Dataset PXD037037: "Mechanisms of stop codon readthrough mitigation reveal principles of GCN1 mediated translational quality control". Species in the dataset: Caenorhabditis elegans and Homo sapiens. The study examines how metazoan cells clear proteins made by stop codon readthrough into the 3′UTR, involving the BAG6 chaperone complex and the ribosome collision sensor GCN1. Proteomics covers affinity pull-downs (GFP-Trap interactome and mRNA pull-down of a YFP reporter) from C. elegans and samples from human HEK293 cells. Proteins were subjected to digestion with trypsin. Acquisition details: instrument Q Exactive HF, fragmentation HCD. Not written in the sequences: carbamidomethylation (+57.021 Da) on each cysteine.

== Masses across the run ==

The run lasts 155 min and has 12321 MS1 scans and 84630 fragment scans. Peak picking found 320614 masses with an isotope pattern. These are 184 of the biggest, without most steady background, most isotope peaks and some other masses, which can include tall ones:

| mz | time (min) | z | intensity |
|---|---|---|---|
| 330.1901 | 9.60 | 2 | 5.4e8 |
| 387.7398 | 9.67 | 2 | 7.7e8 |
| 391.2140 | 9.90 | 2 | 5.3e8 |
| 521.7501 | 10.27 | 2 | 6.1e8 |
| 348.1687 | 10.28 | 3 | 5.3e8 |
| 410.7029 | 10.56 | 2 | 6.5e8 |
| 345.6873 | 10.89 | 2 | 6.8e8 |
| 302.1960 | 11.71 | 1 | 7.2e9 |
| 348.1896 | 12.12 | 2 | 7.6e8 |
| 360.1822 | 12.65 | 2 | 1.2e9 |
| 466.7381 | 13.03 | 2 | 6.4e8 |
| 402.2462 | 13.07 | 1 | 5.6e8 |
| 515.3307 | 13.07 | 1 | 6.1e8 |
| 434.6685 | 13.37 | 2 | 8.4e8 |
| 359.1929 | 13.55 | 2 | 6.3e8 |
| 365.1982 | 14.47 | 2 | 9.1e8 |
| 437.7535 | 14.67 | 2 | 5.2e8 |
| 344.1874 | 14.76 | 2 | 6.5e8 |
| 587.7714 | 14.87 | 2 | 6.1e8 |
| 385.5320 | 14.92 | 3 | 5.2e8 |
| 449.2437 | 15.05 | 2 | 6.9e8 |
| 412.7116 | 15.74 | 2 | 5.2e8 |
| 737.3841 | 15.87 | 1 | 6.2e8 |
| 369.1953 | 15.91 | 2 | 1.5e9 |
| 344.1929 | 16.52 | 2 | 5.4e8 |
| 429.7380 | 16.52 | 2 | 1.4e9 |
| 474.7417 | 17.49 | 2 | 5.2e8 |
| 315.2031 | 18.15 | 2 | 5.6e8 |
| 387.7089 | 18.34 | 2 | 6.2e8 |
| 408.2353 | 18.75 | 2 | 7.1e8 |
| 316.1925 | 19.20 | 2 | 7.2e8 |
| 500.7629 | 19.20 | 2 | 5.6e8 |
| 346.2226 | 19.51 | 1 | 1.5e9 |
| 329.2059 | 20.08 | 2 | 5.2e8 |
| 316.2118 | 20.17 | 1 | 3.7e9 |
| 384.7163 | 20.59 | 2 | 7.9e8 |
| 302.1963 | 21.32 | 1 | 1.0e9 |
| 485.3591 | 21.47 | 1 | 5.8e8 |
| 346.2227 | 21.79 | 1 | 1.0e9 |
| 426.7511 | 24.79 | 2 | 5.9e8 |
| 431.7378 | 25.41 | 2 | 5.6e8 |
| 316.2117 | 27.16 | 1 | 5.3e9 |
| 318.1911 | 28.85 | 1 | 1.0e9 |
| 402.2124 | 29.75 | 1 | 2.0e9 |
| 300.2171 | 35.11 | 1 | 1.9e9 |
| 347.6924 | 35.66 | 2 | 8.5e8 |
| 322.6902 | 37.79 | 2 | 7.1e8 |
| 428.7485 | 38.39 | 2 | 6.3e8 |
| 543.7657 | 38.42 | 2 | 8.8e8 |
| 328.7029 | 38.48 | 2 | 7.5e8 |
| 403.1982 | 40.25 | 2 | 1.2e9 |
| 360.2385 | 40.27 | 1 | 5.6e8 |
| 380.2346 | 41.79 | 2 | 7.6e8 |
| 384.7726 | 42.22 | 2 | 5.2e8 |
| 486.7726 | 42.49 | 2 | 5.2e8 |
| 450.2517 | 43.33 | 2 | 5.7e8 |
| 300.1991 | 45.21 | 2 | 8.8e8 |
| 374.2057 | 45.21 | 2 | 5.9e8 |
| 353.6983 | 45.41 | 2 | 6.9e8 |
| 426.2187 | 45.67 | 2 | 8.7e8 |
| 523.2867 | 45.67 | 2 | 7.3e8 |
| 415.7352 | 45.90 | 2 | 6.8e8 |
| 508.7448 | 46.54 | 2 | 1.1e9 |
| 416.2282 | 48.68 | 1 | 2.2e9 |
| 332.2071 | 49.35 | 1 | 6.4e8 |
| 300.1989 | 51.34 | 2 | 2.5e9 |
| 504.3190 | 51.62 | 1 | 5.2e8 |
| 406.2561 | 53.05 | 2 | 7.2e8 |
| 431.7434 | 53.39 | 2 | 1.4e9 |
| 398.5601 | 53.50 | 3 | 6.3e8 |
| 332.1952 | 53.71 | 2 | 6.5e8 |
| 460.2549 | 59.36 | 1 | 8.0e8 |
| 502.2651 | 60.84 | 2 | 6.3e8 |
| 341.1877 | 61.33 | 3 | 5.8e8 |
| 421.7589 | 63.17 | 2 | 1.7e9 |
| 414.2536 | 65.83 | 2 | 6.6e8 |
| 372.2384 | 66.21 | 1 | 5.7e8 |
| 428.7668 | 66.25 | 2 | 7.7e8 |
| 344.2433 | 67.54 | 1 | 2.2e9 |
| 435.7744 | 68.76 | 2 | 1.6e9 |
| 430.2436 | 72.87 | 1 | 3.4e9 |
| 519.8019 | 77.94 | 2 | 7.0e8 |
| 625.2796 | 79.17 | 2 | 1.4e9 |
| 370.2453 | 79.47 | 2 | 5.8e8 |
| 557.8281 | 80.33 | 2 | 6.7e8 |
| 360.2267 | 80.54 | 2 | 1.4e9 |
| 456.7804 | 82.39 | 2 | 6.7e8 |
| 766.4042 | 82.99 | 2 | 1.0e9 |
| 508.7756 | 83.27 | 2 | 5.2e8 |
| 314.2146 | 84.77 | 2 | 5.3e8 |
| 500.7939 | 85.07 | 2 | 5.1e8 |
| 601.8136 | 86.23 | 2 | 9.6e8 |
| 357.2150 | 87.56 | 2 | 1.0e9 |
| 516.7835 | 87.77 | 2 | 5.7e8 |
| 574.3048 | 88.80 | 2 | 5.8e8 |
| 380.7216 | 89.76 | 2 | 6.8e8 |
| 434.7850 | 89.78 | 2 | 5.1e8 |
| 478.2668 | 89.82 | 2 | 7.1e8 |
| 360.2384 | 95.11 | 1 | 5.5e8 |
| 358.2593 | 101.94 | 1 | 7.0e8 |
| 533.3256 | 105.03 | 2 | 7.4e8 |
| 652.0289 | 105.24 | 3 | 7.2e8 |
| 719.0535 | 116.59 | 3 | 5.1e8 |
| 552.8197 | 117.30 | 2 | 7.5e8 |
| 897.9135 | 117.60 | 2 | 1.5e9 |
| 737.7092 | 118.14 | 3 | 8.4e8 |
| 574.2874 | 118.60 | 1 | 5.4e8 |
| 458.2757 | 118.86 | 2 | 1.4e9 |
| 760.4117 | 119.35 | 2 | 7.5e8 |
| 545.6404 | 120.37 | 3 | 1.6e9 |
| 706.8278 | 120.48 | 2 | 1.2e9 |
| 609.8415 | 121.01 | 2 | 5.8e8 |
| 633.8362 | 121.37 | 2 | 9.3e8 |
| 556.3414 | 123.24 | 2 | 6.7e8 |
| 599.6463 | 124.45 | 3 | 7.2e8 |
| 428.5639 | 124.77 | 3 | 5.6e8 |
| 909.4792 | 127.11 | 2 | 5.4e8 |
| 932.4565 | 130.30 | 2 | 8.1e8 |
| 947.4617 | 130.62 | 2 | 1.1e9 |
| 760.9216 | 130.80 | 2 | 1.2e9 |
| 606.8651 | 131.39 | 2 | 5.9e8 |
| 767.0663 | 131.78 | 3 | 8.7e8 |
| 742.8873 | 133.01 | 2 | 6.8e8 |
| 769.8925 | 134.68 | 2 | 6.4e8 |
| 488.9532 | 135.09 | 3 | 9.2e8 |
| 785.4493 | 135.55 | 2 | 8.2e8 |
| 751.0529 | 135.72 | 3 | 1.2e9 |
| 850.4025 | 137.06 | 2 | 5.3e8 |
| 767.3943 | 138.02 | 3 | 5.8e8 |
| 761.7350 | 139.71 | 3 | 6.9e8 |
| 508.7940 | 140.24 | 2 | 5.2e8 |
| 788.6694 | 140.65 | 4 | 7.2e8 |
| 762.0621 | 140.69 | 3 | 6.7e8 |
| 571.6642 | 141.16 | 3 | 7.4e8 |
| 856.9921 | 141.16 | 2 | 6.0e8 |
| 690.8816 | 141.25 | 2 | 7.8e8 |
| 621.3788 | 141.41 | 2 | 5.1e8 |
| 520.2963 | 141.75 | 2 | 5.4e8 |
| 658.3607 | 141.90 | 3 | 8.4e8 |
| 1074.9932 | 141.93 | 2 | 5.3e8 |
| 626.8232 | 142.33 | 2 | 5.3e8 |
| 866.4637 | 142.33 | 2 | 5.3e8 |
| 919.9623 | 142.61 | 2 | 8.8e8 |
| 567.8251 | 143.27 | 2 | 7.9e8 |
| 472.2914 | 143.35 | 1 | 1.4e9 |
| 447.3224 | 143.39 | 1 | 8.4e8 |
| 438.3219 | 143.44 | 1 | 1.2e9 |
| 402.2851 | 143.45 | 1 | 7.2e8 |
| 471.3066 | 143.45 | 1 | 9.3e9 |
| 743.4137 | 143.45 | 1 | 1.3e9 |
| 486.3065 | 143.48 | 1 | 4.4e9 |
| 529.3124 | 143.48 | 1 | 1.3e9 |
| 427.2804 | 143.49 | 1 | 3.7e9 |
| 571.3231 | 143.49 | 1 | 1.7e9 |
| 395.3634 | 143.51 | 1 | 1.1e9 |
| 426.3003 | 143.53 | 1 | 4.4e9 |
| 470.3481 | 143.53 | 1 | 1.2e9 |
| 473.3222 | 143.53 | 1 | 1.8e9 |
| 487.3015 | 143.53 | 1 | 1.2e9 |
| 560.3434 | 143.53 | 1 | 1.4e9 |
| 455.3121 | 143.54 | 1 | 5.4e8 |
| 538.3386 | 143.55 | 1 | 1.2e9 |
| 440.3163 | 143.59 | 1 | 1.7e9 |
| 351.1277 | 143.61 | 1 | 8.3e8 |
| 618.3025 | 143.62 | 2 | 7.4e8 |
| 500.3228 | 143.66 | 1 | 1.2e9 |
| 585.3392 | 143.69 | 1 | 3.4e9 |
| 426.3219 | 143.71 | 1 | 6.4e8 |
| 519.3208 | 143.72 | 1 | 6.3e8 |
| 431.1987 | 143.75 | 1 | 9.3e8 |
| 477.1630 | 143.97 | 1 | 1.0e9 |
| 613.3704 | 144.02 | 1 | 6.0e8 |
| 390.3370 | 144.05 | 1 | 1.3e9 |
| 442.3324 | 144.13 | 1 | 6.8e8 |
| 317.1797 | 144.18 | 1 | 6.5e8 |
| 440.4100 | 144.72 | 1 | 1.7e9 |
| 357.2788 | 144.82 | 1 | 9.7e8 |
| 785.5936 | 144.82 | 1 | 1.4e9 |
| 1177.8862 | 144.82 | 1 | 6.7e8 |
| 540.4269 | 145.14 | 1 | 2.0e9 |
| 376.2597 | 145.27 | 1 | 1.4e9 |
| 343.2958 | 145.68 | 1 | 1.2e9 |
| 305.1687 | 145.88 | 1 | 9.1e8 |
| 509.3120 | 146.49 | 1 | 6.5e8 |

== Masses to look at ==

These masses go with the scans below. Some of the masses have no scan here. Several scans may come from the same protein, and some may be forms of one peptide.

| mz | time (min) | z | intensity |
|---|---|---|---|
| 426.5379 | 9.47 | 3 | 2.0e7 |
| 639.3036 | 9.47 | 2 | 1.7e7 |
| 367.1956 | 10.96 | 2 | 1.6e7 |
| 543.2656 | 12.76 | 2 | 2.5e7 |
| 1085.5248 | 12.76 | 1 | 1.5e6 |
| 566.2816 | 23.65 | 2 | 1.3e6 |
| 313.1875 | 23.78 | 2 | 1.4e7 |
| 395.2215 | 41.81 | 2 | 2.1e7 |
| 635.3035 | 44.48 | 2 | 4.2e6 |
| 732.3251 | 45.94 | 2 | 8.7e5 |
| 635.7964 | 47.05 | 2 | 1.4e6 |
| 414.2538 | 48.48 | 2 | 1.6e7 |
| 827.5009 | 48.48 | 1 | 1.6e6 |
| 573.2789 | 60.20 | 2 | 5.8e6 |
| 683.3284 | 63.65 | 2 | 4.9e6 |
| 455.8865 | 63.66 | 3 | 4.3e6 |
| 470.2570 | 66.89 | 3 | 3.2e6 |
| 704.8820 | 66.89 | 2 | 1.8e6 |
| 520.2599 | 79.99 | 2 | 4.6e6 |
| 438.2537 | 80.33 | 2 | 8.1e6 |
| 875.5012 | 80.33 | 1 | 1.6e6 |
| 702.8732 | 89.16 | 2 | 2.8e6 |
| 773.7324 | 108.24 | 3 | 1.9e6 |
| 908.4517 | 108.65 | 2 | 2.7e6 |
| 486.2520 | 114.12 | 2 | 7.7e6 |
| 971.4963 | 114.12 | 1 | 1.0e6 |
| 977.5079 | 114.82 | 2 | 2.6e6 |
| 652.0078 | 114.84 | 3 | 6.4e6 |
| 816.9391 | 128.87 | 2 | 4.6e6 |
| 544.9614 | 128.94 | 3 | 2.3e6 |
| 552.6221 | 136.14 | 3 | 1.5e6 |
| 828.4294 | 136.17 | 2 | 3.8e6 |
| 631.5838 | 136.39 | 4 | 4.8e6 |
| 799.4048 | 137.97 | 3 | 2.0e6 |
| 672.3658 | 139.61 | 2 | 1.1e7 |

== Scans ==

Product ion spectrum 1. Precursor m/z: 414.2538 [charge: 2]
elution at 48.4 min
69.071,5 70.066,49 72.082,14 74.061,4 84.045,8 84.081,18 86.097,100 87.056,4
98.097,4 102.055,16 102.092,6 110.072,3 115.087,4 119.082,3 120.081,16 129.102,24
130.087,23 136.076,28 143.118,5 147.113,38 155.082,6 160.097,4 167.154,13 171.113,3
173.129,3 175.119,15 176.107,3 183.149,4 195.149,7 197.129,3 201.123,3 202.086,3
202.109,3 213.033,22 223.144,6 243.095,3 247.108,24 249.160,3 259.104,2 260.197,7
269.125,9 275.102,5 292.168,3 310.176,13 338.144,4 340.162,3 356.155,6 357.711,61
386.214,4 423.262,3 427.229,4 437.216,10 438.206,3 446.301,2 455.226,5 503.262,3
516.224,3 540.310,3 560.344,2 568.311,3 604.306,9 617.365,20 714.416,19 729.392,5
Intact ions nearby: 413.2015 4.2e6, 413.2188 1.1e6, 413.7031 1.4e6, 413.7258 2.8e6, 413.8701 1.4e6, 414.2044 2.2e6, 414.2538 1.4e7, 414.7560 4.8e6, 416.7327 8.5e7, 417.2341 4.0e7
Ranked matches:
* IPGNSVLK | 99%
Protein: peptidylprolyl isomerase (fkb-1, Q20107)
Peak annotations: 147.11 -> y1, 260.20 -> y2, 446.30 -> y4, 560.34 -> y5, 617.37 -> y6, 714.42 -> y7, 357.71 -> y7²⁺, 568.31 -> b6, 129.10 -> y1-H2O, 130.09 -> y1-NH3, 183.15 -> a2, 155.08 -> internal-PG, 259.10 -> internal-GNS, 269.13 -> internal-PGN, 356.16 -> internal-PGNS, 455.23 -> internal-PGNSV, 70.07 -> Imm-P, 72.08 -> Imm-V, 84.08 -> Imm-K-NH3, 86.10 -> Imm-L/I, 87.06 -> Imm-N

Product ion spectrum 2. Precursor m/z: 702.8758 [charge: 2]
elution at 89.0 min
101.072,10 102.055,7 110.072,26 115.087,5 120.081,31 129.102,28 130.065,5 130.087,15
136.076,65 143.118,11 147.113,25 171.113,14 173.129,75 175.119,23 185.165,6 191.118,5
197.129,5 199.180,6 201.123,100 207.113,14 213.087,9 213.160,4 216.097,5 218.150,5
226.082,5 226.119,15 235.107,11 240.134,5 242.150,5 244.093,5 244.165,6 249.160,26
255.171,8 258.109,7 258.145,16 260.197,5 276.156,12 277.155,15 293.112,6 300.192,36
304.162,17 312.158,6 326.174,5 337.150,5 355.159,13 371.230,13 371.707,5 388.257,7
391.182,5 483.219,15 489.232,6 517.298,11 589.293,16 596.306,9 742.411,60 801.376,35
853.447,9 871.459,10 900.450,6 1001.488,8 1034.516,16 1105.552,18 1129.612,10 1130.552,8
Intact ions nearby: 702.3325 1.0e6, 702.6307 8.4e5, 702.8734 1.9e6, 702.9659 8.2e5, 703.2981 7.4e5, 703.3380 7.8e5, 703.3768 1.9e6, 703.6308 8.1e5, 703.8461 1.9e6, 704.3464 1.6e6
Ranked matches:
* SLVAYEPQEQLK | 99%
Protein: FH2 domain-containing protein (CELE_Y55F3AM.13, Q9N362)
Peak annotations: 147.11 -> y1, 260.20 -> y2, 388.26 -> y3, 517.30 -> y4, 742.41 -> y6, 371.71 -> y6²⁺, 871.46 -> y7, 1034.52 -> y8, 1105.55 -> y9, 201.12 -> b2, 300.19 -> b3, 371.23 -> b4, 129.10 -> y1-H2O, 130.09 -> y1-NH3, 853.45 -> y7-H2O, 173.13 -> a2, 143.12 -> internal-VA-CO, 171.11 -> internal-VA, 185.17 -> internal-LV-CO, 207.11 -> internal-AY-CO, 213.16 -> internal-LV, 226.12 -> internal-PQ, 235.11 -> internal-AY, 242.15 -> internal-QL, 258.11 -> internal-QE, 293.11 -> internal-YE, 337.15 -> internal-EPQ-H2O, 355.16 -> internal-EPQ, 483.22 -> internal-PQEQ, 596.31 -> internal-PQEQL, 101.07 -> Imm-Q, 102.06 -> Imm-E, 136.08 -> Imm-Y

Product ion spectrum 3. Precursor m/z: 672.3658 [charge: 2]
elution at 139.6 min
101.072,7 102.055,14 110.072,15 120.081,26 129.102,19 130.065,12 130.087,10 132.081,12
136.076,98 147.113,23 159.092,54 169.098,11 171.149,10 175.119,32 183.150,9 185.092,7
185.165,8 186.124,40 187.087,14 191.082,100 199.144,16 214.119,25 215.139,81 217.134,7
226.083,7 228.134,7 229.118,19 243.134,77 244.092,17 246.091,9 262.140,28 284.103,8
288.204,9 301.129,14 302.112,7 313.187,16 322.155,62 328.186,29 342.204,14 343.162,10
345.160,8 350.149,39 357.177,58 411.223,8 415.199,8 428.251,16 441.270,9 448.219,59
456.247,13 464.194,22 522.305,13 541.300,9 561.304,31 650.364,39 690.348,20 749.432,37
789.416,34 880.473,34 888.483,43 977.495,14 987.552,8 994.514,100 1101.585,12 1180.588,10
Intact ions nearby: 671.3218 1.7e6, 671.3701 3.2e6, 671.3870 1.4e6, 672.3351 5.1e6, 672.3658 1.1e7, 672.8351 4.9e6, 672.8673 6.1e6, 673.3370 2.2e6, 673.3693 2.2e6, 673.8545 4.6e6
Ranked matches:
* LENVVVEIWDK | 99%
Protein: Transthyretin-like family protein (ttr-54, Q22499)
Peak annotations: 147.11 -> y1, 262.14 -> y2, 448.22 -> y3, 561.30 -> y4, 690.35 -> y5, 789.42 -> y6, 888.48 -> y7, 987.55 -> y8, 1101.59 -> y9, 243.13 -> b2, 357.18 -> b3, 456.25 -> b4, 129.10 -> y1-H2O, 130.09 -> y1-NH3, 1180.59 -> b10-NH3, 215.14 -> a2, 428.25 -> a4, 313.19 -> internal-NVV, 328.19 -> internal-VVE, 342.20 -> internal-VEI, 343.16 -> internal-ENV, 415.20 -> internal-IWD, 441.27 -> internal-VVEI, 102.06 -> Imm-E, 159.09 -> Imm-W
Probably mixed in: YWNMVQAYLR, 2+, precursor 672.33. Ions: 175.12 -> y1, 288.20 -> y2, 350.15 -> b2, 464.19 -> b3, 522.31 -> y4, 650.36 -> y5, 749.43 -> y6, 880.47 -> y7, 994.51 -> y8

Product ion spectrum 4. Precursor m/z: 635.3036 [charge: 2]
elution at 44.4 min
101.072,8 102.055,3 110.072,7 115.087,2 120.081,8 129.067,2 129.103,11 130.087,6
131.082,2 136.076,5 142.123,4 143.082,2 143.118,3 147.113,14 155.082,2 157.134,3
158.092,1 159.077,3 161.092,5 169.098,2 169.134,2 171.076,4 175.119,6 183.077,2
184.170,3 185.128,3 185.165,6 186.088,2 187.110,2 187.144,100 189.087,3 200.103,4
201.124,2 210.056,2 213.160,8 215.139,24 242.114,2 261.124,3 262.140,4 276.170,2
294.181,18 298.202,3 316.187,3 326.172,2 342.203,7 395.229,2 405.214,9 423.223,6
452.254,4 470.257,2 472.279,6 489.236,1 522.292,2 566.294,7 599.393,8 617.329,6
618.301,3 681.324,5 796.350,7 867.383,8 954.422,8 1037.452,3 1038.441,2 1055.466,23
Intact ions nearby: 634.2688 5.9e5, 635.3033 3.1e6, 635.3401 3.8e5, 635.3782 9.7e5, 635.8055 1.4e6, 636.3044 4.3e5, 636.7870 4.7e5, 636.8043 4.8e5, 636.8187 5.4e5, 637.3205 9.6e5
Ranked matches:
* TITSADDNGTFK | 99%
Protein: Transthyretin-like family protein (ttr-54, Q22499)
Peak annotations: 147.11 -> y1, 294.18 -> y2, 395.23 -> y3, 452.25 -> y4, 566.29 -> y5, 681.32 -> y6, 796.35 -> y7, 867.38 -> y8, 954.42 -> y9, 1055.47 -> y10, 215.14 -> b2, 316.19 -> b3, 129.10 -> y1-H2O, 130.09 -> y1-NH3, 276.17 -> y2-H2O, 1037.45 -> y10-H2O, 1038.44 -> y10-NH3, 187.14 -> a2, 131.08 -> internal-SA-CO, 159.08 -> internal-SA, 161.09 -> internal-TS-CO, 171.08 -> internal-TS-H2O, 189.09 -> internal-TS, 120.08 -> Imm-F

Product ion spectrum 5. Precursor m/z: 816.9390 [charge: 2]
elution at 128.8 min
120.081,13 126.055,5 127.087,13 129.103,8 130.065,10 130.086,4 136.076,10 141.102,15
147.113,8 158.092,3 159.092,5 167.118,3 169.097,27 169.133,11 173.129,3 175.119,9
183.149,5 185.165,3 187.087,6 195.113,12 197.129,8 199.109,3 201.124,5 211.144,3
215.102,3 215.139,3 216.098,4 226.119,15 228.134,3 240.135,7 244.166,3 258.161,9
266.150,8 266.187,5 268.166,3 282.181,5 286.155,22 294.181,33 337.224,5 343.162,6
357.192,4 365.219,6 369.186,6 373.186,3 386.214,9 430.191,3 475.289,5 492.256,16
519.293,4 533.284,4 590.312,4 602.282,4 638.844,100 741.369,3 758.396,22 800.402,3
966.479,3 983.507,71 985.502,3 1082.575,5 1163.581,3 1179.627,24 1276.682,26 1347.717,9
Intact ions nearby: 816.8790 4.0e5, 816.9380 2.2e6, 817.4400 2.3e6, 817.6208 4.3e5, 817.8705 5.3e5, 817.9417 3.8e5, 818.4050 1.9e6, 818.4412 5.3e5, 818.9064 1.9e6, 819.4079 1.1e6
Ranked matches:
* VWAPPVPQPQFPNR | 99%
Protein: ALG-1 INteracting protein (ain-1, Q17740)
Peak annotations: 175.12 -> y1, 386.21 -> y3, 533.28 -> y4, 758.40 -> y6, 983.51 -> y8, 492.26 -> y8²⁺, 1082.58 -> y9, 1179.63 -> y10, 590.31 -> y10²⁺, 1276.68 -> y11, 638.84 -> y11²⁺, 1347.72 -> y12, 286.16 -> b2, 357.19 -> b3, 158.09 -> y1-NH3, 369.19 -> y3-NH3, 741.37 -> y6-NH3, 966.48 -> y8-NH3, 258.16 -> a2, 141.10 -> internal-AP-CO, 167.12 -> internal-PP-CO, 169.10 -> internal-AP, 169.13 -> internal-PV-CO, 195.11 -> internal-PP, 197.13 -> internal-PV, 226.12 -> internal-PQ, 266.15 -> internal-APP, 294.18 -> internal-PPV, 365.22 -> internal-APPV, 373.19 -> internal-PQF, 519.29 -> internal-PPVPQ, 120.08 -> Imm-F, 159.09 -> Imm-W

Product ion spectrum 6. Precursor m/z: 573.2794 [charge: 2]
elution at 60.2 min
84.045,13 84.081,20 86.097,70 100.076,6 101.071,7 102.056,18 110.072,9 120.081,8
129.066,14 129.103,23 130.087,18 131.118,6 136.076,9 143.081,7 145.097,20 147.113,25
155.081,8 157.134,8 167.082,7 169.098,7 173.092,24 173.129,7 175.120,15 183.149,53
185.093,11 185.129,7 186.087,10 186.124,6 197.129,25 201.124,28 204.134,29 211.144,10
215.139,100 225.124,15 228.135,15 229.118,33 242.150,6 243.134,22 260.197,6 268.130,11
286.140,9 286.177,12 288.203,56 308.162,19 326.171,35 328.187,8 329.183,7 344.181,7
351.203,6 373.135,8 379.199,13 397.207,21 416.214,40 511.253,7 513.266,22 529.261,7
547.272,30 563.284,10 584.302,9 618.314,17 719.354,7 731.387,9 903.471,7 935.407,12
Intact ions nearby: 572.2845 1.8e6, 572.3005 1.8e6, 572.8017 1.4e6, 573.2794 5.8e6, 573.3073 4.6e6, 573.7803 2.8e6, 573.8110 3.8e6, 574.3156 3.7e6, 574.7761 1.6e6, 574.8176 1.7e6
Ranked matches:
* PIDEQFPDGK | 99%
Protein: Methionine aminopeptidase 2 (map-2, H1UBK1)
Peak annotations: 147.11 -> y1, 204.13 -> y2, 416.21 -> y4, 563.28 -> y5, 935.41 -> y8, 211.14 -> b2, 326.17 -> b3, 129.10 -> y1-H2O, 130.09 -> y1-NH3, 186.12 -> y2-H2O, 308.16 -> b3-H2O, 183.15 -> a2, 373.14 -> internal-DEQ, 84.05 -> Imm-E-H2O, 84.08 -> Imm-K-NH3, 86.10 -> Imm-L/I, 101.07 -> Imm-Q, 102.06 -> Imm-E, 120.08 -> Imm-F

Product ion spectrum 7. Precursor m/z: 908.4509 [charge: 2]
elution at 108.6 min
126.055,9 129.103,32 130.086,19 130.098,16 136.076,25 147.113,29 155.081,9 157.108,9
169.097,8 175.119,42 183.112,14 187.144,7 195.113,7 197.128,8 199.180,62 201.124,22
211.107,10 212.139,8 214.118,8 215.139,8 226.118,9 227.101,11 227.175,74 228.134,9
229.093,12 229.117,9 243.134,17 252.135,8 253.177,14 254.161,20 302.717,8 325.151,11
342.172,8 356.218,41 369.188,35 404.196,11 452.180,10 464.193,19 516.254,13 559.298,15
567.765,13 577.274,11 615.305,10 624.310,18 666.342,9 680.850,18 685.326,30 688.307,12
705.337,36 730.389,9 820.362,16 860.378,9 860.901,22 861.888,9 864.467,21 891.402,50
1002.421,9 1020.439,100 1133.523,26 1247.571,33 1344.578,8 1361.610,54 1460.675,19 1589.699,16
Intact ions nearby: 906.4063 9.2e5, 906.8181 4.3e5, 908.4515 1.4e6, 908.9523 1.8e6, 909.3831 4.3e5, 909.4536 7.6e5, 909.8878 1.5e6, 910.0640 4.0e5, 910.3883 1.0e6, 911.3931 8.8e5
Ranked matches:
* LLEVNNIEADQICER | 99%
Protein: Delta(3),Delta(2)-enoyl-CoA isomerase (ech-4, Q09603)
Peak annotations: 175.12 -> y1, 464.19 -> y3, 577.27 -> y4, 705.34 -> y5, 820.36 -> y6, 891.40 -> y7, 1020.44 -> y8, 1133.52 -> y9, 1247.57 -> y10, 1361.61 -> y11, 1460.68 -> y12, 1589.70 -> y13, 227.18 -> b2, 356.22 -> b3, 157.11 -> y1-H2O, 688.31 -> y5-NH3, 1002.42 -> y8-H2O, 1344.58 -> y11-NH3, 666.34 -> b6-NH3, 199.18 -> a2, 201.12 -> internal-EV-CO, 211.11 -> internal-EV-H2O, 214.12 -> internal-VN, 215.14 -> internal-LE-CO, 228.13 -> internal-NI, 229.09 -> internal-NN, 229.12 -> internal-EV, 243.13 -> internal-LE

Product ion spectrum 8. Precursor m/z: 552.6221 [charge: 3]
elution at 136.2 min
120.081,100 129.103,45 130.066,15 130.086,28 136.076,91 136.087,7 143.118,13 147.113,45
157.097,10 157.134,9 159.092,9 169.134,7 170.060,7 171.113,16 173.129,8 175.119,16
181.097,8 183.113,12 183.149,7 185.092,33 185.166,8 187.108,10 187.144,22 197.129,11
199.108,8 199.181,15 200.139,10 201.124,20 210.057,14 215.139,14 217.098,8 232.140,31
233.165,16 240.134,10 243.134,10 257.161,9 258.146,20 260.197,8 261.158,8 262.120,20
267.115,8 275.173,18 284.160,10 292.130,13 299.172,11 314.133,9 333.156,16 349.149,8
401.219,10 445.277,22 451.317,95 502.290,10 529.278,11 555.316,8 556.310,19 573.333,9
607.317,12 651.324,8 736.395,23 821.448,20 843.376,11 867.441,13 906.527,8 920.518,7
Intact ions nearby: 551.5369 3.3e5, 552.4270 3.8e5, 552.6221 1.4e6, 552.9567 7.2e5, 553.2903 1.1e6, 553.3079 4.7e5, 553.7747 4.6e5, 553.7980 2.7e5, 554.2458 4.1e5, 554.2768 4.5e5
Ranked matches:
* FNALTLEMYQGIQK | 99%
Protein: Delta(3),Delta(2)-enoyl-CoA isomerase (ech-4, Q09603)
Peak annotations: 147.11 -> y1, 275.17 -> y2, 445.28 -> y4, 573.33 -> y5, 736.40 -> y6, 867.44 -> y7, 262.12 -> b2, 333.16 -> b3, 129.10 -> y1-H2O, 130.09 -> y1-NH3, 257.16 -> y2-H2O, 258.15 -> y2-NH3, 556.31 -> y5-NH3, 529.28 -> b5-H2O, 299.17 -> internal-NAL, 349.15 -> internal-YQG, 120.08 -> Imm-F, 136.08 -> Imm-Y

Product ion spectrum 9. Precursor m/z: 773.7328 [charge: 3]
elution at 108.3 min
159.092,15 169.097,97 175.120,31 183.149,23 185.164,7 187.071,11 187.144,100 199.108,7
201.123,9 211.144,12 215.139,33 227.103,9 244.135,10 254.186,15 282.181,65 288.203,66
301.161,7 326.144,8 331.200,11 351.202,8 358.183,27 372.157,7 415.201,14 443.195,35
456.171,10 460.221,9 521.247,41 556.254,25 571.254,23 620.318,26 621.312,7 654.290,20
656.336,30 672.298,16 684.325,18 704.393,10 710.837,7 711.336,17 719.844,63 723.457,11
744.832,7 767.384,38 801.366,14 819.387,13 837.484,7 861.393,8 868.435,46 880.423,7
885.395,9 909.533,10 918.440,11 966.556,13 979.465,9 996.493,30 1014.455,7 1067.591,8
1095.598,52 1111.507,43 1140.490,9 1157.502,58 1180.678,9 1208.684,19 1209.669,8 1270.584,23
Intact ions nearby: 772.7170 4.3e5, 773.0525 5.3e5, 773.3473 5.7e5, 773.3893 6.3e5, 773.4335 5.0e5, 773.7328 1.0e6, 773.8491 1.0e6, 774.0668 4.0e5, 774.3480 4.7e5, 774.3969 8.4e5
Ranked matches:
* RPIVVTGWGELPENDPNNPSK | 90%
Protein: ALG-1 INteracting protein (ain-1, Q17740)
Peak annotations: 331.20 -> y3, 656.34 -> y6, 1014.46 -> y9, 1111.51 -> y10, 556.25 -> y10²⁺, 723.46 -> b7, 909.53 -> b8, 966.56 -> b9, 1095.60 -> b10, 1208.68 -> b11, 918.44 -> y17-H2O²⁺, 175.12 -> b3-H2O²⁺, 456.17 -> internal-PEND, 159.09 -> Imm-W

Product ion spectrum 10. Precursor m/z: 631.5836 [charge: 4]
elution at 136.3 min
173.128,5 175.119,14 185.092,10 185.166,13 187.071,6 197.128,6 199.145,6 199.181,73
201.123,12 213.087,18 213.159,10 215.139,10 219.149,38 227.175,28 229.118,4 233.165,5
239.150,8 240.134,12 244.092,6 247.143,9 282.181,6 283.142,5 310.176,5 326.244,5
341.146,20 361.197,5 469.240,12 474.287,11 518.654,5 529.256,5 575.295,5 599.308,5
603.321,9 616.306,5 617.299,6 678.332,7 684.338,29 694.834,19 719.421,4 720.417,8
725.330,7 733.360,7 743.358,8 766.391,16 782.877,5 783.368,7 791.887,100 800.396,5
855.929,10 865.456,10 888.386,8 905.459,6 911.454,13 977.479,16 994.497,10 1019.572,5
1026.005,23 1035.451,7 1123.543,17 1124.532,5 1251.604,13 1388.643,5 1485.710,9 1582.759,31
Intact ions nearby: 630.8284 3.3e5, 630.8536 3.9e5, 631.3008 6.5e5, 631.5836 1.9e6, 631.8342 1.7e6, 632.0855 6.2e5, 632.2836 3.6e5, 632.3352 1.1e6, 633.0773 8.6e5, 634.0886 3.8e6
Ranked matches:
* LIVFPDQKPPHQEEVYELWR | 99%
Protein: DNA primase large subunit (pri-2, O02334)
Peak annotations: 175.12 -> y1, 361.20 -> y2, 474.29 -> y3, 603.32 -> y4, 766.39 -> y5, 865.46 -> y6, 994.50 -> y7, 1123.54 -> y8, 1251.60 -> y9, 1388.64 -> y10, 694.83 -> y10²⁺, 1485.71 -> y11, 743.36 -> y11²⁺, 1582.76 -> y12, 791.89 -> y12²⁺, 855.93 -> y13²⁺, 977.48 -> y15²⁺, 1026.01 -> y16²⁺, 684.34 -> y16³⁺, 733.36 -> y17³⁺, 227.18 -> b2, 326.24 -> b3, 617.30 -> y9-H2O²⁺, 782.88 -> y12-H2O²⁺, 783.37 -> y12-NH3²⁺, 911.45 -> y14-NH3²⁺, 199.18 -> a2, 185.09 -> internal-PD-CO, 185.17 -> internal-IV-CO, 201.12 -> internal-EV-CO, 213.09 -> internal-PD, 213.16 -> internal-IV, 219.15 -> internal-VF-CO, 229.12 -> internal-EV, 244.09 -> internal-DQ, 247.14 -> internal-VF, 341.15 -> internal-PDQ, 469.24 -> internal-PDQK

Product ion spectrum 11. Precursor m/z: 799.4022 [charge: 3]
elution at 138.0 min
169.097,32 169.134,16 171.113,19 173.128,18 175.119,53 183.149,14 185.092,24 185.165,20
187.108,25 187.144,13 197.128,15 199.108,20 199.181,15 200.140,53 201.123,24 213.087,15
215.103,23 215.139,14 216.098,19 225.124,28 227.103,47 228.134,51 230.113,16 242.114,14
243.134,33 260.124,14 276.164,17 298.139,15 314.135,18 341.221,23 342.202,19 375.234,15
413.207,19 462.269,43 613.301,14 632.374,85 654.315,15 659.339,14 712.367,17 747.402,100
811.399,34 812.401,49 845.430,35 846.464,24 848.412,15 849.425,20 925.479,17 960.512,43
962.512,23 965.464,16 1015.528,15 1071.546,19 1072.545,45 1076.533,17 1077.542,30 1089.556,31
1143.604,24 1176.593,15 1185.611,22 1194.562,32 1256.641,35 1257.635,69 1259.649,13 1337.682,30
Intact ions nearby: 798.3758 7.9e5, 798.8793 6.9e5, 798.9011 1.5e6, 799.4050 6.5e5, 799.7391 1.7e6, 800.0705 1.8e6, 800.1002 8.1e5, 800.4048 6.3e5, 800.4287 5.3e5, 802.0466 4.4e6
Ranked matches:
* SAAPEPTGPSIEGLENVDGLSVTR | 99%
Protein: Delta(3),Delta(2)-enoyl-CoA isomerase (ech-4, Q09603)
Peak annotations: 175.12 -> y1, 276.16 -> y2, 375.23 -> y3, 462.27 -> y4, 632.37 -> y6, 747.40 -> y7, 846.46 -> y8, 960.51 -> y9, 1089.56 -> y10, 1259.65 -> y12, 230.11 -> b3, 654.32 -> b7, 1194.56 -> b13, 1071.55 -> y10-H2O, 1072.55 -> y10-NH3, 1185.61 -> y11-NH3, 242.11 -> internal-GPS, 298.14 -> internal-APE

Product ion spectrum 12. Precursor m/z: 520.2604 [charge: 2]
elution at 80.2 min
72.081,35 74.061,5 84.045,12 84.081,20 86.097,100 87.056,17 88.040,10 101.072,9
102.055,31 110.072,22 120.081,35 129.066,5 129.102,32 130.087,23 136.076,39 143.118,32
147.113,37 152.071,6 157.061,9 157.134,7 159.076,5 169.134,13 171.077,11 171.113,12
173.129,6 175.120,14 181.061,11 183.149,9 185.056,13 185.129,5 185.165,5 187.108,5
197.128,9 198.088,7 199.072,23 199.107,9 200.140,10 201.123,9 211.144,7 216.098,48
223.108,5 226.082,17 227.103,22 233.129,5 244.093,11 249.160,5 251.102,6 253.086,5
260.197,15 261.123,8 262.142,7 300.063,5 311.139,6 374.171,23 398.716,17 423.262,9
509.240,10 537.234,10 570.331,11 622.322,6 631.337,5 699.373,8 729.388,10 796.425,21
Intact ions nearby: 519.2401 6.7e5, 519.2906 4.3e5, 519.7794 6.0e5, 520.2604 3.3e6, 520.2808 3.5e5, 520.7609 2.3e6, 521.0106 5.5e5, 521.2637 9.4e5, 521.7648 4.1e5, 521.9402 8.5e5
Ranked matches:
* NEPEFYLK | 99%
Protein: Transthyretin-like family protein (ttr-54, Q22499)
Peak annotations: 147.11 -> y1, 260.20 -> y2, 423.26 -> y3, 570.33 -> y4, 699.37 -> y5, 796.43 -> y6, 398.72 -> y6²⁺, 244.09 -> b2, 129.10 -> y1-H2O, 130.09 -> y1-NH3, 226.08 -> b2-H2O, 87.06 -> a1, 216.10 -> a2, 199.11 -> internal-EP-CO, 227.10 -> internal-EP, 311.14 -> internal-FY, 374.17 -> internal-PEF, 537.23 -> internal-PEFY, 84.05 -> Imm-E-H2O, 84.08 -> Imm-K-NH3, 86.10 -> Imm-L/I, 102.06 -> Imm-E, 120.08 -> Imm-F, 136.08 -> Imm-Y

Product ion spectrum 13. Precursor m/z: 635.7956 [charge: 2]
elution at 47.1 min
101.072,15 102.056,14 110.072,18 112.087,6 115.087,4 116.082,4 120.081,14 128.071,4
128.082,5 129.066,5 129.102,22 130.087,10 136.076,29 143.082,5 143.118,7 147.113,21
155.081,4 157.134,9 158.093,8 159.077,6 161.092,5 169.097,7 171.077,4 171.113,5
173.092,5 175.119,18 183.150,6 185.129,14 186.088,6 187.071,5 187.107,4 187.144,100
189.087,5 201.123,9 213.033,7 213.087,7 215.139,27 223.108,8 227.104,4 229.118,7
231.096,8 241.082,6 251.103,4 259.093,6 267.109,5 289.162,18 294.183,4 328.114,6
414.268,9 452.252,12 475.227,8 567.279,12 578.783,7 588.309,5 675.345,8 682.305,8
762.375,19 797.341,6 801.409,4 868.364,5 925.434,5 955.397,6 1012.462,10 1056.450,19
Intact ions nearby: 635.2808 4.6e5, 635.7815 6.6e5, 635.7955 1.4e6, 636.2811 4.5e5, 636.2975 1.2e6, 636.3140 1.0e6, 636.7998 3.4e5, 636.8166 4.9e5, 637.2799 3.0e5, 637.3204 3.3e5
Relative to scan 4, this peptide measures about 0.98 Da heavier. Recurring here: scan 4's b2, y1, y2 and y4. Shifted by that mass: scan 4's y5 to 567.28, y6 to 682.31, y8 to 868.36, y9 to 955.40, y10 to 1056.45.
Ranked matches:
* TITSADDN[+0.9840]GTFK | 99%
Protein: Transthyretin-like family protein (ttr-54, Q22499)
Peak annotations: 147.11 -> y1, 294.18 -> y2, 452.25 -> y4, 567.28 -> y5, 682.31 -> y6, 868.36 -> y8, 955.40 -> y9, 1056.45 -> y10, 215.14 -> b2, 129.10 -> y1-H2O, 130.09 -> y1-NH3, 187.14 -> a2, 120.08 -> Imm-F

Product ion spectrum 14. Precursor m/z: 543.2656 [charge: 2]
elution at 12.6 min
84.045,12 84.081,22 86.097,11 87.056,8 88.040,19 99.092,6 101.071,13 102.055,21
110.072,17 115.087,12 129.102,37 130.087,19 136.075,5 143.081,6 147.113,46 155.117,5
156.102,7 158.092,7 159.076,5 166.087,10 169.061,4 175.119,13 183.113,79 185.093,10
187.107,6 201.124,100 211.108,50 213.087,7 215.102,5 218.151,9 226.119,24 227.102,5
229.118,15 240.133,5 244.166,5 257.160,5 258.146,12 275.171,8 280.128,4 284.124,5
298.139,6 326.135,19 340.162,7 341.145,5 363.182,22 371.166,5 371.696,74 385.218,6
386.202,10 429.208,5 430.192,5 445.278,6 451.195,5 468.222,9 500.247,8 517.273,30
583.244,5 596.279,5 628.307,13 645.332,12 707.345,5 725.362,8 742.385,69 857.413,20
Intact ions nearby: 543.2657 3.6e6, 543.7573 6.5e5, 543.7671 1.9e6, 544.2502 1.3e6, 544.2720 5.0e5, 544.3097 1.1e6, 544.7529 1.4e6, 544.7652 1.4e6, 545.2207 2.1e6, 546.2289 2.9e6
Ranked matches:
* EVDPQNQQK | 99%
Protein: ALG-1 INteracting protein (ain-1, Q17740)
Peak annotations: 147.11 -> y1, 275.17 -> y2, 517.27 -> y4, 645.33 -> y5, 742.39 -> y6, 371.70 -> y6²⁺, 857.41 -> y7, 429.21 -> y7²⁺, 229.12 -> b2, 129.10 -> y1-H2O, 130.09 -> y1-NH3, 257.16 -> y2-H2O, 258.15 -> y2-NH3, 385.22 -> y3-H2O, 386.20 -> y3-NH3, 500.25 -> y4-NH3, 628.31 -> y5-NH3, 725.36 -> y6-NH3, 363.18 -> y6-NH3²⁺, 211.11 -> b2-H2O, 326.14 -> b3-H2O, 102.06 -> a1, 201.12 -> a2, 185.09 -> internal-DP-CO, 187.11 -> internal-VD-CO, 213.09 -> internal-DP, 215.10 -> internal-VD, 226.12 -> internal-PQ, 340.16 -> internal-PQN, 341.15 -> internal-DPQ, 371.17 -> internal-QNQ, 468.22 -> internal-PQNQ, 596.28 -> internal-PQNQQ, 84.05 -> Imm-E-H2O, 84.08 -> Imm-K-NH3, 87.06 -> Imm-N, 88.04 -> Imm-D, 101.07 -> Imm-Q

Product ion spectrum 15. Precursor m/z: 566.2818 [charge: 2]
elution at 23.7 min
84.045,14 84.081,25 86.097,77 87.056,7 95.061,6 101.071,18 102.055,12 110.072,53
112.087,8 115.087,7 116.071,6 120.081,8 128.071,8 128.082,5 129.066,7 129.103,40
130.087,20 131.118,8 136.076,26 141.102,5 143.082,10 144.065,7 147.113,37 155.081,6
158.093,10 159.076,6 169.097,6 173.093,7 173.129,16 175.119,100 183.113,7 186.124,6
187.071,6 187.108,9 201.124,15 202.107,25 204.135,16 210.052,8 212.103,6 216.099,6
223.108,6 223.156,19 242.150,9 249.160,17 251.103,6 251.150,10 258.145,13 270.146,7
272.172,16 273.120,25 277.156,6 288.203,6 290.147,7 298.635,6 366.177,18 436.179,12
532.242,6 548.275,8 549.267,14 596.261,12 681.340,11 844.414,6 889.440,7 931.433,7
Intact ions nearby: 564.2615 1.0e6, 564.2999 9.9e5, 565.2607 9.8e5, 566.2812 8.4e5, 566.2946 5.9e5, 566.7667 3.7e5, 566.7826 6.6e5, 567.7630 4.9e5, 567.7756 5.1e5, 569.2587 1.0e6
Ranked matches:
* LSSYSATSSTK | 80%
Protein: Translocon-associated protein subunit gamma (trap-3, Q95XS1), if the peptide is right
Peak annotations: 147.11 -> y1, 681.34 -> y7, 844.41 -> y8, 931.43 -> y9, 201.12 -> b2, 129.10 -> y1-H2O, 130.09 -> y1-NH3, 183.11 -> b2-H2O, 270.15 -> b3-H2O, 173.13 -> a2, 84.08 -> Imm-K-NH3, 86.10 -> Imm-L/I, 136.08 -> Imm-Y

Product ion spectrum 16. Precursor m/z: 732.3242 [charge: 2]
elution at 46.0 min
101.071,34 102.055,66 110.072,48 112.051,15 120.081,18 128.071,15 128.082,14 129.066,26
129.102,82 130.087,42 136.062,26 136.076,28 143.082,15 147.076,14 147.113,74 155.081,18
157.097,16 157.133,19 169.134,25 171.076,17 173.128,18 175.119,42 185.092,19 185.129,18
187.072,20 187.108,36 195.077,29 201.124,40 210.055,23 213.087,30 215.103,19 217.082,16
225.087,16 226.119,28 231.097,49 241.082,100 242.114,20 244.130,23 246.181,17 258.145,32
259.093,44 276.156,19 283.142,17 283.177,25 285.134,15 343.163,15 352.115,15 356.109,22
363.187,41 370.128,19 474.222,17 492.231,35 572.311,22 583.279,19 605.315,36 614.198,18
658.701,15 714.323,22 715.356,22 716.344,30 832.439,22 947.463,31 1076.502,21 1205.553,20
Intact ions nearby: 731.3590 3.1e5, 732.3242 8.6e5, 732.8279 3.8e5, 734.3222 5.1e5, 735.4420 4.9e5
Ranked matches:
* EEEEDVQLESEK | 99%
Protein: Chromo domain-containing protein cec-1 (cec-1, P34618)
Peak annotations: 147.11 -> y1, 276.16 -> y2, 363.19 -> y3, 492.23 -> y4, 605.32 -> y5, 832.44 -> y7, 947.46 -> y8, 1076.50 -> y9, 1205.55 -> y10, 259.09 -> b2, 129.10 -> y1-H2O, 130.09 -> y1-NH3, 258.15 -> y2-H2O, 474.22 -> y4-H2O, 715.36 -> y6-H2O, 716.34 -> y6-NH3, 241.08 -> b2-H2O, 370.13 -> b3-H2O, 614.20 -> b5-H2O, 102.06 -> a1, 231.10 -> a2, 187.11 -> internal-DV-CO, 215.10 -> internal-DV, 217.08 -> internal-ES, 343.16 -> internal-DVQ, 101.07 -> Imm-Q

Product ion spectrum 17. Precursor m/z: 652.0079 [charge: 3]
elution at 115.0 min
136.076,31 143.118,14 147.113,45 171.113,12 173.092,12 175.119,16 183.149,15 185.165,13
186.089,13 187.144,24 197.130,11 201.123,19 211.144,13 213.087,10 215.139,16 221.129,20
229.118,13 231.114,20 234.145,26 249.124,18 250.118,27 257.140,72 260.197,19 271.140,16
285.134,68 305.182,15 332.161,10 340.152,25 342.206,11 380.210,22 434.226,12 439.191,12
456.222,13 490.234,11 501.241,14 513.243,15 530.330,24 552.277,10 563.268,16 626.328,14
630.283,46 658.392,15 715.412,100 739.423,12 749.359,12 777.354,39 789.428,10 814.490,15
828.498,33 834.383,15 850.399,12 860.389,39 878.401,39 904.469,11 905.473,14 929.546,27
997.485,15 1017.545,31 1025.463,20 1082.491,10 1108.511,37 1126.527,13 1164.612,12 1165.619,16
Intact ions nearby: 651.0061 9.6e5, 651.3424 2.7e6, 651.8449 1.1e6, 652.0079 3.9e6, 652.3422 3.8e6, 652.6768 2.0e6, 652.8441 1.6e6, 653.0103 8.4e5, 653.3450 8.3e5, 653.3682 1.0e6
Ranked matches:
* TRNEEFTFTLGQGNVIK | 99%
Protein: peptidylprolyl isomerase (fkb-1, Q20107)
Peak annotations: 147.11 -> y1, 260.20 -> y2, 530.33 -> y5, 658.39 -> y6, 715.41 -> y7, 828.50 -> y8, 929.55 -> y9, 501.24 -> b4, 630.28 -> b5, 777.35 -> b6, 878.40 -> b7, 1025.46 -> b8, 513.24 -> b8²⁺, 1126.53 -> b9, 904.47 -> b16²⁺, 860.39 -> b7-H2O, 1108.51 -> b9-H2O, 749.36 -> a6, 271.14 -> internal-GNV

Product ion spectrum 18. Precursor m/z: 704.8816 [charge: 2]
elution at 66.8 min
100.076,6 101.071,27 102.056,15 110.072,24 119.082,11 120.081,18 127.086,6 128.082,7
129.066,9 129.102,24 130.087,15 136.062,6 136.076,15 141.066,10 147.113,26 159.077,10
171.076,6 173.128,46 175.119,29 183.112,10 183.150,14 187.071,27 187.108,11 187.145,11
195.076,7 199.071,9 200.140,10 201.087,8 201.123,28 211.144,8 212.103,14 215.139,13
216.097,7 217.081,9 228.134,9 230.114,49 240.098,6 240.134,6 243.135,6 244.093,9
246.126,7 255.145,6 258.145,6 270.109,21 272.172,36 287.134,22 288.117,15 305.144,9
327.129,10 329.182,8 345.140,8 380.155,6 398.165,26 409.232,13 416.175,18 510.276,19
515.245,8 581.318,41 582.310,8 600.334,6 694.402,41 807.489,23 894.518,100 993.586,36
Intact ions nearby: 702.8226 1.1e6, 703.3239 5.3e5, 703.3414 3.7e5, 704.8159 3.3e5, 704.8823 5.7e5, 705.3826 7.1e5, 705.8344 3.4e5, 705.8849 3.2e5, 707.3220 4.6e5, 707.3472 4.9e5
Ranked matches:
* ADTQVSLLATHPR | 99%
Protein: CUB-like domain-containing protein (CELE_ZK896.5, Q9XUA8)
Peak annotations: 175.12 -> y1, 272.17 -> y2, 409.23 -> y3, 510.28 -> y4, 581.32 -> y5, 694.40 -> y6, 807.49 -> y7, 894.52 -> y8, 993.59 -> y9, 187.07 -> b2, 288.12 -> b3, 416.18 -> b4, 515.25 -> b5, 255.15 -> y2-NH3, 270.11 -> b3-H2O, 398.17 -> b4-H2O, 159.08 -> a2, 173.13 -> internal-SL-CO, 183.11 -> internal-SL-H2O, 187.11 -> internal-VS, 199.07 -> internal-DT-H2O, 200.14 -> internal-QV-CO, 201.12 -> internal-SL, 212.10 -> internal-TQ-H2O, 217.08 -> internal-DT, 228.13 -> internal-QV, 230.11 -> internal-TQ, 327.13 -> internal-DTQ-H2O, 329.18 -> internal-TQV, 345.14 -> internal-DTQ, 101.07 -> Imm-Q, 110.07 -> Imm-H

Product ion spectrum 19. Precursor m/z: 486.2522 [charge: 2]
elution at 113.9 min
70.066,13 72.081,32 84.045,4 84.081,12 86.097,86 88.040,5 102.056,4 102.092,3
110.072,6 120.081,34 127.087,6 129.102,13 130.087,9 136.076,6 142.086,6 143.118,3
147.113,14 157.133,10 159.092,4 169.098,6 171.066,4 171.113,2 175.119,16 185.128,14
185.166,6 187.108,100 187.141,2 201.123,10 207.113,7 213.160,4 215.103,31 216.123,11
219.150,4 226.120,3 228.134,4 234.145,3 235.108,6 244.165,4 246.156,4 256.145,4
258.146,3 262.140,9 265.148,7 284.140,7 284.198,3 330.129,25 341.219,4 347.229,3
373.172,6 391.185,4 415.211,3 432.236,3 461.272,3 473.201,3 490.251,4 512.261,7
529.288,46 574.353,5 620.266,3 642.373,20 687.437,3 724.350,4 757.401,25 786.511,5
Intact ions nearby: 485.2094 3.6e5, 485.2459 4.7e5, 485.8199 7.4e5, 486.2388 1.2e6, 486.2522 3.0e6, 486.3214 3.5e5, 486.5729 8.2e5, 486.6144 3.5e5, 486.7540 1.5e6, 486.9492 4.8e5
Ranked matches:
* DVDLPWAR | 99%
Protein: FH2 domain-containing protein (CELE_Y55F3AM.13, Q9N362)
Peak annotations: 175.12 -> y1, 246.16 -> y2, 432.24 -> y3, 529.29 -> y4, 265.15 -> y4²⁺, 642.37 -> y5, 757.40 -> y6, 215.10 -> b2, 330.13 -> b3, 415.21 -> y3-NH3, 512.26 -> y4-NH3, 88.04 -> a1, 187.11 -> a2, 256.15 -> internal-PW-CO, 284.14 -> internal-PW, 70.07 -> Imm-P, 72.08 -> Imm-V, 86.10 -> Imm-L/I, 159.09 -> Imm-W

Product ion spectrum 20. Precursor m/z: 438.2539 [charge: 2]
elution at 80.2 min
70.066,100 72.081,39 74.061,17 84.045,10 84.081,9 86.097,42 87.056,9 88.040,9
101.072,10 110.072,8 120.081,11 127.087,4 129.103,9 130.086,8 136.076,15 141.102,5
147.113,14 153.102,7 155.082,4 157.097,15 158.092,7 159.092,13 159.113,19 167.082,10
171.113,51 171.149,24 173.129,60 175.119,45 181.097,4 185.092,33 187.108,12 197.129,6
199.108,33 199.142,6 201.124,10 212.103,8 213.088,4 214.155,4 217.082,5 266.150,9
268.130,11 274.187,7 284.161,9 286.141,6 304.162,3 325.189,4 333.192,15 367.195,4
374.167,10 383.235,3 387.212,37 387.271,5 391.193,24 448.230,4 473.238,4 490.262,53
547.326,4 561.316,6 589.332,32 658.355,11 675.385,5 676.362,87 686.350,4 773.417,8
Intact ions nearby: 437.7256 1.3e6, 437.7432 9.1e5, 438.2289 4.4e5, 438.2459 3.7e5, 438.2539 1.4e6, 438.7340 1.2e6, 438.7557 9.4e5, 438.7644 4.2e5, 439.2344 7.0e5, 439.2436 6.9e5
Ranked matches:
* SLQTIWK | 90%
Protein: FH2 domain-containing protein (CELE_Y55F3AM.13, Q9N362)
Peak annotations: 147.11 -> y1, 333.19 -> y2, 547.33 -> y4, 675.39 -> y5, 201.12 -> b2, 129.10 -> y1-H2O, 130.09 -> y1-NH3, 658.36 -> y5-NH3, 173.13 -> a2, 74.06 -> Imm-T, 84.05 -> Imm-Q-NH3, 84.08 -> Imm-K-NH3, 86.10 -> Imm-L/I, 101.07 -> Imm-Q, 159.09 -> Imm-W

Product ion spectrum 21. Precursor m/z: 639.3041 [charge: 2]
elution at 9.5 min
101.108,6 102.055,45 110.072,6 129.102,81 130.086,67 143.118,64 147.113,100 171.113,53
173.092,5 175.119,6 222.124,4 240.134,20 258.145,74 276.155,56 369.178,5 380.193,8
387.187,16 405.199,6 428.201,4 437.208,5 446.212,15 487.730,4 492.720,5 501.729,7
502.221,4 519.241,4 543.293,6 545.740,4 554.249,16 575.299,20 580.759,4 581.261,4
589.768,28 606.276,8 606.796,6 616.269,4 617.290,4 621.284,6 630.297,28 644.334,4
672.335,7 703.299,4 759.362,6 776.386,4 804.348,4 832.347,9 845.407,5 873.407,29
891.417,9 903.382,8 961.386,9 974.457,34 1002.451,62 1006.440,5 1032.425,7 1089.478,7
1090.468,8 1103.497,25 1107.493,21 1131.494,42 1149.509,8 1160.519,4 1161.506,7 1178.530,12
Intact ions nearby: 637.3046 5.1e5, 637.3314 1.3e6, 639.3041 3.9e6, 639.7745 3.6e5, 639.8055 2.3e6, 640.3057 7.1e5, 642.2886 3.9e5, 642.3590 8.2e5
Ranked matches:
* VATDRESNEEK | 99%
Protein: Methionine aminopeptidase 2 (map-2, H1UBK1)
Peak annotations: 147.11 -> y1, 276.16 -> y2, 405.20 -> y3, 519.24 -> y4, 606.28 -> y5, 891.42 -> y7, 446.21 -> y7²⁺, 1006.44 -> y8, 1107.49 -> y9, 554.25 -> y9²⁺, 1178.53 -> y10, 589.77 -> y10²⁺, 171.11 -> b2, 387.19 -> b4, 543.29 -> b5, 672.34 -> b6, 759.36 -> b7, 873.41 -> b8, 437.21 -> b8²⁺, 1002.45 -> b9, 501.73 -> b9²⁺, 1131.49 -> b10, 129.10 -> y1-H2O, 130.09 -> y1-NH3, 258.15 -> y2-H2O, 1089.48 -> y9-H2O, 1090.47 -> y9-NH3, 545.74 -> y9-NH3²⁺, 1160.52 -> y10-H2O, 1161.51 -> y10-NH3, 580.76 -> y10-H2O²⁺, 581.26 -> y10-NH3²⁺, 369.18 -> b4-H2O, 428.20 -> b8-H2O²⁺, 492.72 -> b9-H2O²⁺, 143.12 -> a2, 644.33 -> a6, 845.41 -> a8, 974.46 -> a9, 1103.50 -> a10, 630.30 -> precursor-H2O²⁺, 173.09 -> internal-AT, 101.11 -> Imm-K, 102.06 -> Imm-E

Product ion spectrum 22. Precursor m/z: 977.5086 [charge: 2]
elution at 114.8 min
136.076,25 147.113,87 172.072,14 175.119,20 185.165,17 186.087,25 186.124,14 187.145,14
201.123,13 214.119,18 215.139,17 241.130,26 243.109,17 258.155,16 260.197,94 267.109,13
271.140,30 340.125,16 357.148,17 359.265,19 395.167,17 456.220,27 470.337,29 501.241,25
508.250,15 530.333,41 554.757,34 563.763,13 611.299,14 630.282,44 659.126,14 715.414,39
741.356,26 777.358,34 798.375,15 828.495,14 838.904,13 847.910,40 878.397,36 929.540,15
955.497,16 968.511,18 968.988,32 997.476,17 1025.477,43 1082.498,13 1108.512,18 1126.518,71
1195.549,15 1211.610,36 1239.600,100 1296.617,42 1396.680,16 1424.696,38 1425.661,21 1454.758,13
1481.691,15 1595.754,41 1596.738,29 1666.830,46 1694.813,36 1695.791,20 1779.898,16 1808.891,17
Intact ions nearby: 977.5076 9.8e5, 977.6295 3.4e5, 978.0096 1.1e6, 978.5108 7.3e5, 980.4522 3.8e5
The same neutral mass as scan 17, at another charge and at about the same time. The peaks in common include scan 17's b8, b9, y1, y2, y5, y7, y8 and y9.
Ranked matches:
* TRNEEFTFTLGQGNVIK | 99%
Protein: peptidylprolyl isomerase (fkb-1, Q20107)
Peak annotations: 147.11 -> y1, 260.20 -> y2, 359.27 -> y3, 530.33 -> y5, 715.41 -> y7, 828.50 -> y8, 929.54 -> y9, 258.16 -> b2, 501.24 -> b4, 630.28 -> b5, 777.36 -> b6, 878.40 -> b7, 1025.48 -> b8, 1126.52 -> b9, 563.76 -> b9²⁺, 1239.60 -> b10, 1296.62 -> b11, 1424.70 -> b12, 1481.69 -> b13, 741.36 -> b13²⁺, 1595.75 -> b14, 798.38 -> b14²⁺, 1694.81 -> b15, 847.91 -> b15²⁺, 241.13 -> b2-NH3, 1108.51 -> b9-H2O, 554.76 -> b9-H2O²⁺, 611.30 -> b10-H2O²⁺, 838.90 -> b15-H2O²⁺, 997.48 -> a8, 1211.61 -> a10, 1396.68 -> a12, 968.51 -> precursor-H2O²⁺, 968.99 -> precursor-NH3²⁺, 172.07 -> internal-GN, 186.09 -> internal-GQ, 186.12 -> internal-NV-CO, 187.15 -> internal-TL-CO, 214.12 -> internal-NV, 215.14 -> internal-TL, 243.11 -> internal-GQG, 271.14 -> internal-GNV

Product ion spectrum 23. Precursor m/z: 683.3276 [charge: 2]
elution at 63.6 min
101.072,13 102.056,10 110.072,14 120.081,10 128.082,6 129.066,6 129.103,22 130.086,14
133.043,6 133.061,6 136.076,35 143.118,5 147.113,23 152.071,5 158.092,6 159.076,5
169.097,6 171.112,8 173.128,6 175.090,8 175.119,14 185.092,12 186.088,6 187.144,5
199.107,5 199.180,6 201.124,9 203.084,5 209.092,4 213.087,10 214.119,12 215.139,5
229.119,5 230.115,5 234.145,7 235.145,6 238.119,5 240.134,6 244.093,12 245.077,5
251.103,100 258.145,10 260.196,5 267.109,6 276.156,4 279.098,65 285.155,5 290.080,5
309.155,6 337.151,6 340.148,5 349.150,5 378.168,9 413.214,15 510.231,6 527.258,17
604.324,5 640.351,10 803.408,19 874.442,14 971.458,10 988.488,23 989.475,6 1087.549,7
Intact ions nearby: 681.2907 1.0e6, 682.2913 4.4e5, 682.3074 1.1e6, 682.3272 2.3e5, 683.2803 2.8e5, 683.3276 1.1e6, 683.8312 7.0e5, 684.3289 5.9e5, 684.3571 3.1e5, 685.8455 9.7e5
Ranked matches:
* DYVNAYINHEK | 99%
Protein: Delta(3),Delta(2)-enoyl-CoA isomerase (ech-4, Q09603)
Peak annotations: 147.11 -> y1, 276.16 -> y2, 413.21 -> y3, 527.26 -> y4, 803.41 -> y6, 874.44 -> y7, 988.49 -> y8, 1087.55 -> y9, 279.10 -> b2, 378.17 -> b3, 129.10 -> y1-H2O, 130.09 -> y1-NH3, 258.15 -> y2-H2O, 510.23 -> y4-NH3, 971.46 -> y8-NH3, 251.10 -> a2, 158.09 -> internal-NA-CO, 186.09 -> internal-NA, 214.12 -> internal-VN, 267.11 -> internal-HE, 285.16 -> internal-VNA, 349.15 -> internal-NAY, 102.06 -> Imm-E, 110.07 -> Imm-H, 136.08 -> Imm-Y

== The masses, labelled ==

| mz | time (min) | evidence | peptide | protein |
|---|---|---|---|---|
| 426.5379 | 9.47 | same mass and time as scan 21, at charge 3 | VATDRESNEEK | map-2 |
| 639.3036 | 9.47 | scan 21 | VATDRESNEEK | map-2 |
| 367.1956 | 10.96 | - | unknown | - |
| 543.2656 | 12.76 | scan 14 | EVDPQNQQK | ain-1 |
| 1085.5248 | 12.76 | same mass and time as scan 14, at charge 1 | EVDPQNQQK | ain-1 |
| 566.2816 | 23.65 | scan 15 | LSSYSATSSTK (uncertain) | trap-3, if the peptide is right |
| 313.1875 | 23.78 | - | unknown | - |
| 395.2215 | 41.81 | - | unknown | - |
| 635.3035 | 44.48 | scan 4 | TITSADDNGTFK | ttr-54 |
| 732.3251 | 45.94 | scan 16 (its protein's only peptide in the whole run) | EEEEDVQLESEK | cec-1 (rests on one peptide) |
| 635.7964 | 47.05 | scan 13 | TITSADDN[+0.9840]GTFK | ttr-54 |
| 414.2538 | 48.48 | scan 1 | IPGNSVLK | fkb-1 |
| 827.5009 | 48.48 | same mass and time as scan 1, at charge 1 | IPGNSVLK | fkb-1 |
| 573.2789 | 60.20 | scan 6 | PIDEQFPDGK | map-2 |
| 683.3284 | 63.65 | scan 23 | DYVNAYINHEK | ech-4 |
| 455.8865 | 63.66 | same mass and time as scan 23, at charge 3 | DYVNAYINHEK | ech-4 |
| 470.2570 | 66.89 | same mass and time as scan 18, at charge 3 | ADTQVSLLATHPR | CUB-like domain-containing protein (Q9XUA8) |
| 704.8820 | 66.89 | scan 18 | ADTQVSLLATHPR | CUB-like domain-containing protein (Q9XUA8) |
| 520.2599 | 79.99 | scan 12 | NEPEFYLK | ttr-54 |
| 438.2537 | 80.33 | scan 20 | SLQTIWK | FH2 domain-containing protein (Q9N362) |
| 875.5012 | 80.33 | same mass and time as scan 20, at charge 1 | SLQTIWK | FH2 domain-containing protein (Q9N362) |
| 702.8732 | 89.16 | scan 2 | SLVAYEPQEQLK | FH2 domain-containing protein (Q9N362) |
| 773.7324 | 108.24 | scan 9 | RPIVVTGWGELPENDPNNPSK | ain-1 |
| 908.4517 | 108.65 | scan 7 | LLEVNNIEADQICER | ech-4 |
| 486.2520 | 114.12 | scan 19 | DVDLPWAR | FH2 domain-containing protein (Q9N362) |
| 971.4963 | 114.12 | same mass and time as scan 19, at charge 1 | DVDLPWAR | FH2 domain-containing protein (Q9N362) |
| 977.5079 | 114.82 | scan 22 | TRNEEFTFTLGQGNVIK | fkb-1 |
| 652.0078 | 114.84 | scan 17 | TRNEEFTFTLGQGNVIK | fkb-1 |
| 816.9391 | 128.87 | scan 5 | VWAPPVPQPQFPNR | ain-1 |
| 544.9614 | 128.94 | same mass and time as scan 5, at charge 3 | VWAPPVPQPQFPNR | ain-1 |
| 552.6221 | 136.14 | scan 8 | FNALTLEMYQGIQK | ech-4 |
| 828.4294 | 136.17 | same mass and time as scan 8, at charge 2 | FNALTLEMYQGIQK | ech-4 |
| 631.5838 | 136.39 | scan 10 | LIVFPDQKPPHQEEVYELWR | pri-2 |
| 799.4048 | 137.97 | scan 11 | SAAPEPTGPSIEGLENVDGLSVTR | ech-4 |
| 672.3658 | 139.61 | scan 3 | LENVVVEIWDK | ttr-54 |

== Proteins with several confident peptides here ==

- Scans 1, 17 and 22: 2 peptides of peptidylprolyl isomerase (fkb-1, Q20107). These scans cover residues 67-83 and 117-124 of its 139 residues.
- Scans 2, 19 and 20: 3 peptides of FH2 domain-containing protein (CELE_Y55F3AM.13, Q9N362). These scans cover residues 180-191, 199-206 and 253-259 of its 354 residues.
- Scans 3, 4, 12 and 13: 3 peptides of Transthyretin-like family protein (ttr-54, Q22499). These scans cover residues 38-48, 67-78 and 93-100 of its 138 residues.
- Scans 5, 9 and 14: 3 peptides of ALG-1 INteracting protein (ain-1, Q17740). These scans cover residues 37-50, 430-450 and 572-580 of its 641 residues.
- Scans 6 and 21: 2 peptides of Methionine aminopeptidase 2 (map-2, H1UBK1). These scans cover residues 105-114 and 133-143 of its 468 residues.
- Scans 7, 8, 11 and 23: 4 peptides of Delta(3),Delta(2)-enoyl-CoA isomerase (ech-4, Q09603). These scans cover residues 110-133, 148-161, 217-227 and 351-365 of its 385 residues.